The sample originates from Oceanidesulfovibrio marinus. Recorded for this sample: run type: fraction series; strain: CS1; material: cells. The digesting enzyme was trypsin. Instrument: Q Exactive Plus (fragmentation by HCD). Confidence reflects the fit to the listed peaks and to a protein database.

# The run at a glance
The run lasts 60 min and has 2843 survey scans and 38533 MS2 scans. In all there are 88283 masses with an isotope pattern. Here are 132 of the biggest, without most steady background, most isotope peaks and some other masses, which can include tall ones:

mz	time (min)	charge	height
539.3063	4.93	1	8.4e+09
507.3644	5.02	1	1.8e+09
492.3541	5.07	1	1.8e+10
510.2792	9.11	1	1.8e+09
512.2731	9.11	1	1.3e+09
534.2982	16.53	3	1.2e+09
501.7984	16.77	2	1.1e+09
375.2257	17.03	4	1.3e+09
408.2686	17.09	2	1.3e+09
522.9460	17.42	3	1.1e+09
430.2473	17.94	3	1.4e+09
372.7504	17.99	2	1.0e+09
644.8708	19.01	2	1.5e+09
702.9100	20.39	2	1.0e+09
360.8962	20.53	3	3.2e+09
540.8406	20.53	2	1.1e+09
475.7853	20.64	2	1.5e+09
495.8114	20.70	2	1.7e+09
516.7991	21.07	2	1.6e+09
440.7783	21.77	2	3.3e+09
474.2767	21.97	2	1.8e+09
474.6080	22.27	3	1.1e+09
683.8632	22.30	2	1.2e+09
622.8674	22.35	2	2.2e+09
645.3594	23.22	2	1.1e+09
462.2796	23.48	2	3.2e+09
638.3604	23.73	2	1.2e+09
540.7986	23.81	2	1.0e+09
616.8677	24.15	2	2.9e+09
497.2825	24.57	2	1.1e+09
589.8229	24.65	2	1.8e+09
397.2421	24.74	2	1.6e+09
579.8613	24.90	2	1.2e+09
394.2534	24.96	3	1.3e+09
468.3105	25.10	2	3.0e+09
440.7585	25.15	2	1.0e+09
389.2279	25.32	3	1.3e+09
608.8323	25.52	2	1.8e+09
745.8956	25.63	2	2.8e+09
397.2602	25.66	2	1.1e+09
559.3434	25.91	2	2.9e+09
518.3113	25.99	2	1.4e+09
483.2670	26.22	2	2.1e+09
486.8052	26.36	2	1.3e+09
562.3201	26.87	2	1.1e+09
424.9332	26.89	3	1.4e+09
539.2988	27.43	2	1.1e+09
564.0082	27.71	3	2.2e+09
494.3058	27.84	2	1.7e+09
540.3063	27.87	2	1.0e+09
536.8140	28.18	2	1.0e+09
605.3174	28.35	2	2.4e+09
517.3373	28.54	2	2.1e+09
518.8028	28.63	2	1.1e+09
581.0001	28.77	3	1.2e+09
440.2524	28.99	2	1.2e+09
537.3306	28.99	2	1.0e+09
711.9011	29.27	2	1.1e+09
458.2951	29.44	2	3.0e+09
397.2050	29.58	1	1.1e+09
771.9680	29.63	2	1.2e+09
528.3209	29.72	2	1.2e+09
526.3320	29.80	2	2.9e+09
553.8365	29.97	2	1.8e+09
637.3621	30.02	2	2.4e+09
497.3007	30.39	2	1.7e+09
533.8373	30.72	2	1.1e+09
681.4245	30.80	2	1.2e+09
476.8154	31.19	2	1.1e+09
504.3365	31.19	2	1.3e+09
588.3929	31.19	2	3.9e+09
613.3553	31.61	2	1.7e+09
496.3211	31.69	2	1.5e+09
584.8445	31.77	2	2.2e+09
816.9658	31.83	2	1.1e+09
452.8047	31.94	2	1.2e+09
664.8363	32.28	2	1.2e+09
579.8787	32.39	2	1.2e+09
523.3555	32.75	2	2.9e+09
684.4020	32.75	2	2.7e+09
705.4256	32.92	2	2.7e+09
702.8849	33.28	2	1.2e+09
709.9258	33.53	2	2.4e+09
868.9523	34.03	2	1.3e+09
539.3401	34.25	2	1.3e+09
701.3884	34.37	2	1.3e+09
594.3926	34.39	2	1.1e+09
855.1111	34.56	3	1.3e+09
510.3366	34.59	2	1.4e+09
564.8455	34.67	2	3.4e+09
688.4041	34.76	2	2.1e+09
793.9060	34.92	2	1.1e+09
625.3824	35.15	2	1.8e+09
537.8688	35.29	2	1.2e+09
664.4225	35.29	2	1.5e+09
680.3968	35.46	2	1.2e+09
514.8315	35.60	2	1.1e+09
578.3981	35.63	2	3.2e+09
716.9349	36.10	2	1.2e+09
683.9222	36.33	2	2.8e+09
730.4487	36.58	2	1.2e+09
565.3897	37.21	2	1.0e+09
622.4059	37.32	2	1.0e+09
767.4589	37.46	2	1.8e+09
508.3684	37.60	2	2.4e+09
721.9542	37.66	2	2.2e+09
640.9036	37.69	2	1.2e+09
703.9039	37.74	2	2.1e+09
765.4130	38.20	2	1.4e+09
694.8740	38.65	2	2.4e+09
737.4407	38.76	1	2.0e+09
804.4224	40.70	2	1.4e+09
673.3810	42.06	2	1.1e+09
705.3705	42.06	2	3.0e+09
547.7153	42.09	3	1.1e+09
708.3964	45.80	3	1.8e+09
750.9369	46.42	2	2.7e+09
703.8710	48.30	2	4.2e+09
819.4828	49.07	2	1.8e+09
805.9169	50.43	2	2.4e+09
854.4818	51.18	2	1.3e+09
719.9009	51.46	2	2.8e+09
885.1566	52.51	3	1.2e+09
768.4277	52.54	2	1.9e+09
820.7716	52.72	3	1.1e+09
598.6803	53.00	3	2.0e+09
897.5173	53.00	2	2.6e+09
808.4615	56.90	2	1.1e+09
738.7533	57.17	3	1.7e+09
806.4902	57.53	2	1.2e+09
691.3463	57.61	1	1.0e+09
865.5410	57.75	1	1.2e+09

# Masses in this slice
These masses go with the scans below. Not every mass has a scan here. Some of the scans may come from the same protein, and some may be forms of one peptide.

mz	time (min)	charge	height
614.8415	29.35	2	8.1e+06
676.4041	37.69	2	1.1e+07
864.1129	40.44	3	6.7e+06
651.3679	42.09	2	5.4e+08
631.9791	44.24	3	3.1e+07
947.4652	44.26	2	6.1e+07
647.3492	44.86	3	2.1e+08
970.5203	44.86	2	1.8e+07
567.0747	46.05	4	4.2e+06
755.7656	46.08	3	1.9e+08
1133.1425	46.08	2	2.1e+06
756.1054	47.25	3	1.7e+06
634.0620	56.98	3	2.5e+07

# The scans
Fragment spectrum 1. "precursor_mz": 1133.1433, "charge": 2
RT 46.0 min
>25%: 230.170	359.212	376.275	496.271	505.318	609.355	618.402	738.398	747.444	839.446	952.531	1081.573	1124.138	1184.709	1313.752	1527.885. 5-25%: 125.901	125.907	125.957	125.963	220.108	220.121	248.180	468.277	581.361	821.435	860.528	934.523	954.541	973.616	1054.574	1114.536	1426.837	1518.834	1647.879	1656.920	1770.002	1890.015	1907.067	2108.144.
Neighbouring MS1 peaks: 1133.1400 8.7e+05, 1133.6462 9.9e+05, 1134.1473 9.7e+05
Peak annotations:
- tag ion, 230.17
- b1, 359.21
- y1, 376.28
- a2, 468.28
- b2, 496.27
- y2, 505.32
- a3, 581.36
- b3, 609.36
- y3, 618.40
- b4, 738.40
- y4, 747.44
- b5-H2O, 821.44
- b5, 839.45
- y5, 860.53
- b6-H2O, 934.52
- b6, 952.53
- y6, 973.62
- b7, 1081.57
- prec-H2O++, 1124.14
- y8, 1184.71
- y9, 1313.75
- y10, 1426.84
- b11, 1518.83
- y11, 1527.89
- b12, 1647.88
- y12, 1656.92
- y13, 1770.00
- b14, 1890.02
- y14, 1907.07
Peptide matches:
1) [+229.1629]-EHLETIEPNLLELEK[+229.1629] | almost certain
Protein: Chemotaxis protein CheA (E8L03_05850, A0ABX6ND03)

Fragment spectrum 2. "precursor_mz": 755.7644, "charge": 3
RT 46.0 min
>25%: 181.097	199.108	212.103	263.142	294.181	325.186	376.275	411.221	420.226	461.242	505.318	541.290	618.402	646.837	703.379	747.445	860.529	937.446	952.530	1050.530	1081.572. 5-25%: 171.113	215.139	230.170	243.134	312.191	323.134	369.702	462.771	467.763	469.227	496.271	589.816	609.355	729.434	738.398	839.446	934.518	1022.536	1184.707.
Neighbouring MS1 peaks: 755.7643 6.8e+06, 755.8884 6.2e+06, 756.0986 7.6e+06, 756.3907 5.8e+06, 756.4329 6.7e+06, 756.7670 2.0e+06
The same neutral mass as scan 1, at another charge and at about the same time. The peaks in common include scan 1's b6, b7, y1, y2, y3, y4, y5 and y8.
Peak annotations:
- PN internal, 212.10
- TI internal, 215.14
- tag ion, 230.17
- LE internal, 243.13
- PNL internal, 325.19
- b4++, 369.70
- y1, 376.28
- b5-H2O++, 411.22
- b5++, 420.23
- b6-H2O++, 467.76
- b2, 496.27
- y2, 505.32
- b7++, 541.29
- b8++, 589.82
- b3, 609.36
- y3, 618.40
- b9++, 646.84
- b10++, 703.38
- y4-H2O, 729.43
- b4, 738.40
- y4, 747.45
- b5, 839.45
- y5, 860.53
- b6-H2O, 934.52
- b6, 952.53
- b7, 1081.57
- y8, 1184.71
Peptide matches:
1) [+229.1629]-EHLETIEPNLLELEK[+229.1629] | almost certain
Protein: Chemotaxis protein CheA (E8L03_05850, A0ABX6ND03)

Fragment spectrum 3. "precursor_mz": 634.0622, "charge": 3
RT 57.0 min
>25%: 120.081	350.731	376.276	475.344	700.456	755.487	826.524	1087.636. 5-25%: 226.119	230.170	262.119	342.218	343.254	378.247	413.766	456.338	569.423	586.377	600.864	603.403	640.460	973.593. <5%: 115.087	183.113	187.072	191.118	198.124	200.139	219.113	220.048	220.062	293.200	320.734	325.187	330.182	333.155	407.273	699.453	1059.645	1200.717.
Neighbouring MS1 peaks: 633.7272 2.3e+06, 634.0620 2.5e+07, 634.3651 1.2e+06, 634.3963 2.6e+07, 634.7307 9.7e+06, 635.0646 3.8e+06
Peak annotations:
- imm(F), 120.08
- AD internal, 187.07
- AF-CO internal, 191.12
- PQ-CO internal, 198.12
- AF internal, 219.11
- PQ internal, 226.12
- tag ion, 230.17
- FN internal, 262.12
- NIP internal, 325.19
- AFN internal, 333.16
- y4-NH3++, 342.22
- b1, 343.25
- y4++, 350.73
- y1, 376.28
- y5++, 407.27
- b2, 456.34
- y2, 475.34
- b3, 569.42
- y3-NH3, 586.38
- y3, 603.40
- b4, 640.46
- y4, 700.46
- b5, 755.49
- b6, 826.52
- b7, 973.59
- a8, 1059.65
- b8, 1087.64
- b9, 1200.72
Peptide matches:
1) [+229.1629]-LILADAFNIPQVK[+229.1629] | almost certain
Protein: Carbon starvation protein A (DQK91_07915, A0A6P1ZIV6)

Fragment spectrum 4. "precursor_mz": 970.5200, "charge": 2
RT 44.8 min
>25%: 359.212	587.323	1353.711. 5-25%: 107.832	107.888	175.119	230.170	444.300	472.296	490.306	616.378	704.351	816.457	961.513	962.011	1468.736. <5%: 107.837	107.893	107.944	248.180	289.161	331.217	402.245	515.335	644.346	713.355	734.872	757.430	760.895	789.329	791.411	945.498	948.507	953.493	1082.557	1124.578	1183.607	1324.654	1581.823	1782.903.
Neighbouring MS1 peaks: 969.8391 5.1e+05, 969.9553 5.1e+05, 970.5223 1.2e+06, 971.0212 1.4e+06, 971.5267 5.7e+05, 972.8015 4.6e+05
Peak annotations:
- y1, 175.12
- tag ion, 230.17
- y2, 289.16
- a1, 331.22
- b1, 359.21
- y3, 402.25
- a2, 444.30
- b2, 472.30
- y4, 515.34
- b3, 587.32
- y5, 616.38
- b4, 644.35
- b11-H2O++, 704.35
- b11++, 713.36
- y13++, 734.87
- b5, 757.43
- b12-H2O++, 760.90
- y14++, 791.41
- y7, 816.46
- y8, 945.50
- prec-H2O++, 961.51
- prec-NH3++, 962.01
- y9, 1082.56
- b8, 1124.58
- y10, 1183.61
- b10, 1324.65
- y12, 1353.71
- y13, 1468.74
- y14, 1581.82
Peptide matches:
1) [+229.1629]-ELN[+0.9840]GLTHEAETLLNR | almost certain
Protein: Chemotaxis protein CheA (E8L03_05850, A0ABX6ND03)

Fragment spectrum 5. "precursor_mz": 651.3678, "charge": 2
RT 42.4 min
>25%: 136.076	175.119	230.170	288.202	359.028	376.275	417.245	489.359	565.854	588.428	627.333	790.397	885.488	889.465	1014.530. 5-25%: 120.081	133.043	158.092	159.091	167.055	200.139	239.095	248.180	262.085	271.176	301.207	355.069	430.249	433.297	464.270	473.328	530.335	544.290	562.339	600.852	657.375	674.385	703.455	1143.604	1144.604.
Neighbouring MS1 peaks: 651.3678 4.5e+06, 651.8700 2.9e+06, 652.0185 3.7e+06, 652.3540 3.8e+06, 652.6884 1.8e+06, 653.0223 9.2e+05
Peak annotations:
- y1-NH3, 158.09
- y1, 175.12
- tag ion, 230.17
- y2-NH3, 271.18
- y2, 288.20
- b1, 301.21
- y3, 417.25
- b2, 430.25
- b3, 544.29
- b4, 657.38
- b6, 885.49
- b7, 1014.53
Peptide matches:
1) [+229.1629]-AENILDELR | almost certain
Protein: Chemotaxis protein CheA (E8L03_05850, A0ABX6ND03)
Probably co-isolated: [+229.1629]-YAYYVTC[+57.0215]TDVIK[+229.1629], 3+, precursor 652.02. Ions: y1 376.28, b2 464.27, y2 489.36, y3 588.43, b3 627.33, y4 703.46, b4 790.40, b5 889.47

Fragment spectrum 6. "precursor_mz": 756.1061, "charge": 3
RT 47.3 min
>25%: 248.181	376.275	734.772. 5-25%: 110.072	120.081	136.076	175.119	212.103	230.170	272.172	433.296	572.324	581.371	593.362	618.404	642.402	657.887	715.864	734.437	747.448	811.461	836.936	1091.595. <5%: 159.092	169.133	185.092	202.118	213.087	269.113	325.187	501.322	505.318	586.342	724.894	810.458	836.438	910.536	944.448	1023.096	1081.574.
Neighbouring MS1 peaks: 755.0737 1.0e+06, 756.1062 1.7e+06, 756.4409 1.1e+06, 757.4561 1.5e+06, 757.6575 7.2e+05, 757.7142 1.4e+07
Peak annotations:
- imm(H), 110.07
- tag ion, 230.17
- y1, 376.28
- y2, 505.32
- y3, 618.40
- y4, 747.45
- b7, 1081.57
Peptide matches:
1) [+229.1629]-EHLETIEPNLLELEK[+229.1629] at M+1 | more likely than not
Protein: Chemotaxis protein CheA (E8L03_05850, A0ABX6ND03), if the peptide is right

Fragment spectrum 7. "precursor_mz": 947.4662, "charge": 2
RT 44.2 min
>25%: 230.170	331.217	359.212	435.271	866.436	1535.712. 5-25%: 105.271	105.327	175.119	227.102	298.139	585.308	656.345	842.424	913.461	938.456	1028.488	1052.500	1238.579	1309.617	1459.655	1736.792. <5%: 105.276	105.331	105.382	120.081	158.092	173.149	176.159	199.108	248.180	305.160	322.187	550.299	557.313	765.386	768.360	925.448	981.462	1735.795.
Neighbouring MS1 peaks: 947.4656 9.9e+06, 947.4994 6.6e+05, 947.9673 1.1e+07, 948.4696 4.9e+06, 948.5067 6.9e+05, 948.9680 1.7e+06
Peak annotations:
- imm(F), 120.08
- y1-NH3, 158.09
- y1, 175.12
- PE-CO internal, 199.11
- PE internal, 227.10
- tag ion, 230.17
- PEA internal, 298.14
- y2-NH3, 305.16
- y2, 322.19
- a1, 331.22
- b1, 359.21
- y3, 435.27
- y4, 550.30
- a3, 557.31
- b3, 585.31
- b4, 656.35
- y6, 765.39
- y13++, 768.36
- b5, 842.42
- y7, 866.44
- b6, 913.46
- prec-H2O++, 938.46
- y8, 981.46
- b7, 1028.49
- y9, 1052.50
- y10, 1238.58
- y11, 1309.62
- b11, 1459.66
- y13, 1535.71
Peptide matches:
1) [+229.1629]-EPEAWADTTNDLFR | almost certain
Protein: Chemotaxis protein CheA (E8L03_05850, A0ABX6ND03)

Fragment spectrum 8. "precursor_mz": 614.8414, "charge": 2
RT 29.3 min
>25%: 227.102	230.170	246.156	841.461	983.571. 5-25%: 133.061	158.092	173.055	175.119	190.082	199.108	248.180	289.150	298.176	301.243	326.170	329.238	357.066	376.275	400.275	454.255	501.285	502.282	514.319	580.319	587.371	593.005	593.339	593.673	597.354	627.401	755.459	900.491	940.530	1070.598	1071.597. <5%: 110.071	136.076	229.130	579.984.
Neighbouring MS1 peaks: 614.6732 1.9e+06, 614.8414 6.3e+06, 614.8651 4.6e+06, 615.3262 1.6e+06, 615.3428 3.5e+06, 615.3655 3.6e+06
Peak annotations:
- y1, 133.06
- y2-NH3, 173.06
- y2, 190.08
- tag ion, 230.17
- y3, 289.15
- SIP internal, 298.18
- PEV internal, 326.17
- b3, 502.28
- b4-H2O, 597.35
- b6, 841.46
- b7, 940.53
Peptide matches:
1) [+229.1629]-GQSIPEVVGN | almost certain
Protein: Carbon starvation protein A (DQK91_07915, A0A6P1ZIV6)

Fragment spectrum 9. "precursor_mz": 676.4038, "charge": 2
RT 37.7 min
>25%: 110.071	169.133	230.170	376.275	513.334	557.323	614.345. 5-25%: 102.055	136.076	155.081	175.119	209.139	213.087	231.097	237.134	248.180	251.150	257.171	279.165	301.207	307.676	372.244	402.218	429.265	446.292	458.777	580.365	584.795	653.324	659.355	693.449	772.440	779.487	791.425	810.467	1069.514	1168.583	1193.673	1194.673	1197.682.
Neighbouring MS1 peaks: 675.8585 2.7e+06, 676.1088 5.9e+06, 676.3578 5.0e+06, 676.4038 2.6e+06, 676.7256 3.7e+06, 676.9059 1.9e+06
Peak annotations:
- tag ion, 230.17
- y1, 376.28
- b2, 402.22
- y3, 580.37
- b5, 659.36
- y4, 693.45
- b6, 772.44
Peptide matches:
1) [+229.1629]-GN[+0.9840]SGIIGFK[+229.1629] | more likely than not
Protein: Chemotaxis protein CheA (E8L03_05850, A0ABX6ND03), if the peptide is right

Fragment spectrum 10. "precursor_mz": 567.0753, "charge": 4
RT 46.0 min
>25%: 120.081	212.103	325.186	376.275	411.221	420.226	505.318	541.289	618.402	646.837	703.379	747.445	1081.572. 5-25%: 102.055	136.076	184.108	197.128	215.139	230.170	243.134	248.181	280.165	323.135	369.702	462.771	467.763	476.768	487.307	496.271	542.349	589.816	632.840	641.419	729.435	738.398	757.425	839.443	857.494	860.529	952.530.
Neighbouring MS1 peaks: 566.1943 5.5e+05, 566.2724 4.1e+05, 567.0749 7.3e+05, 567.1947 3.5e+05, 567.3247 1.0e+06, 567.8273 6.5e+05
Same neutral mass as scan 1, at another charge and at about the same time. Recurring here: that scan's b5, b6, b7, y1, y2, y3, y4 and y5.
Peak annotations:
- imm(E), 102.06
- PN-CO internal, 184.11
- TI-H2O internal, 197.13
- PN internal, 212.10
- TI internal, 215.14
- tag ion, 230.17
- LE internal, 243.13
- PNL internal, 325.19
- b4++, 369.70
- y1, 376.28
- b5-H2O++, 411.22
- b5++, 420.23
- b6-H2O++, 467.76
- b6++, 476.77
- y6++, 487.31
- b2, 496.27
- y2, 505.32
- b7++, 541.29
- b8++, 589.82
- y3, 618.40
- b9++, 646.84
- b10++, 703.38
- y4-H2O, 729.44
- b4, 738.40
- y4, 747.45
- b5, 839.44
- y5, 860.53
- b6, 952.53
- b7, 1081.57
Peptide matches:
1) [+229.1629]-EHLETIEPNLLELEK[+229.1629] | almost certain
Protein: Chemotaxis protein CheA (E8L03_05850, A0ABX6ND03)

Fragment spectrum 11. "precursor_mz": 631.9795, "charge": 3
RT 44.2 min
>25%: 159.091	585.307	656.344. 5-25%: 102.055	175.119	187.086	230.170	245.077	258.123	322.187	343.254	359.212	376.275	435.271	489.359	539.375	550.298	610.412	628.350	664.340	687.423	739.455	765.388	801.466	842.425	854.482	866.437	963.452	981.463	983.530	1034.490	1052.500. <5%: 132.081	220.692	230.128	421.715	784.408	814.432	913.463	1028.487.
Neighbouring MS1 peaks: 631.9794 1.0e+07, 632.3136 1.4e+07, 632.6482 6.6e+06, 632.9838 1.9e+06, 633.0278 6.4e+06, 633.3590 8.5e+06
The same neutral mass as scan 7, in a different charge state and at about the same time. The peaks in common include that scan's y1, y2, y3, y4, y6, y7, y8 and y9.
Peak annotations:
- imm(E), 102.06
- imm(W), 159.09
- y1, 175.12
- AW-CO internal, 230.13
- tag ion, 230.17
- AW internal, 258.12
- y2, 322.19
- b1, 359.21
- y3, 435.27
- y4, 550.30
- b3, 585.31
- a4, 628.35
- b4, 656.34
- y5, 664.34
- y6, 765.39
- a5, 814.43
- b5, 842.43
- y7, 866.44
- b6, 913.46
- y8-H2O, 963.45
- y8, 981.46
- b7, 1028.49
- y9-H2O, 1034.49
- y9, 1052.50
Peptide matches:
1) [+229.1629]-EPEAWADTTNDLFR | almost certain
Protein: Chemotaxis protein CheA (E8L03_05850, A0ABX6ND03)

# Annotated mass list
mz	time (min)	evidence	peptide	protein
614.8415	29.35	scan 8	[+229.1629]-GQSIPEVVGN	Carbon starvation protein A (A0A6P1ZIV6)
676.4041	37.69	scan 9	[+229.1629]-GN[+0.9840]SGIIGFK[+229.1629] (uncertain)	Chemotaxis protein CheA (A0ABX6ND03), if the peptide is right
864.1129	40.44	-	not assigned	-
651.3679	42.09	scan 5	[+229.1629]-AENILDELR	Chemotaxis protein CheA (A0ABX6ND03)
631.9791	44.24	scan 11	[+229.1629]-EPEAWADTTNDLFR	Chemotaxis protein CheA (A0ABX6ND03)
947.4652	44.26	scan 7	[+229.1629]-EPEAWADTTNDLFR	Chemotaxis protein CheA (A0ABX6ND03)
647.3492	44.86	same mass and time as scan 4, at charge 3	[+229.1629]-ELN[+0.9840]GLTHEAETLLNR	Chemotaxis protein CheA (A0ABX6ND03)
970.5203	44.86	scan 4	[+229.1629]-ELN[+0.9840]GLTHEAETLLNR	Chemotaxis protein CheA (A0ABX6ND03)
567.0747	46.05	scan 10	[+229.1629]-EHLETIEPNLLELEK[+229.1629]	Chemotaxis protein CheA (A0ABX6ND03)
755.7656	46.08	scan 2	[+229.1629]-EHLETIEPNLLELEK[+229.1629]	Chemotaxis protein CheA (A0ABX6ND03)
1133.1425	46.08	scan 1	[+229.1629]-EHLETIEPNLLELEK[+229.1629]	Chemotaxis protein CheA (A0ABX6ND03)
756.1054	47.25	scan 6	[+229.1629]-EHLETIEPNLLELEK[+229.1629] at M+1 (uncertain)	Chemotaxis protein CheA (A0ABX6ND03), if the peptide is right
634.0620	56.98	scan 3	[+229.1629]-LILADAFNIPQVK[+229.1629]	Carbon starvation protein A (A0A6P1ZIV6)

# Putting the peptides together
- Scans 1, 2, 4, 5, 7, 10 and 11: 4 peptides of Chemotaxis protein CheA (E8L03_05850, A0ABX6ND03). These scans cover residues 20-34, 71-79, 237-250 and 266-280 of its 991 residues. Scans 6 and 9 may belong here too.
- Scans 3 and 8: 2 peptides of Carbon starvation protein A (DQK91_07915, A0A6P1ZIV6). These scans cover residues 108-117 and 342-354 of its 474 residues.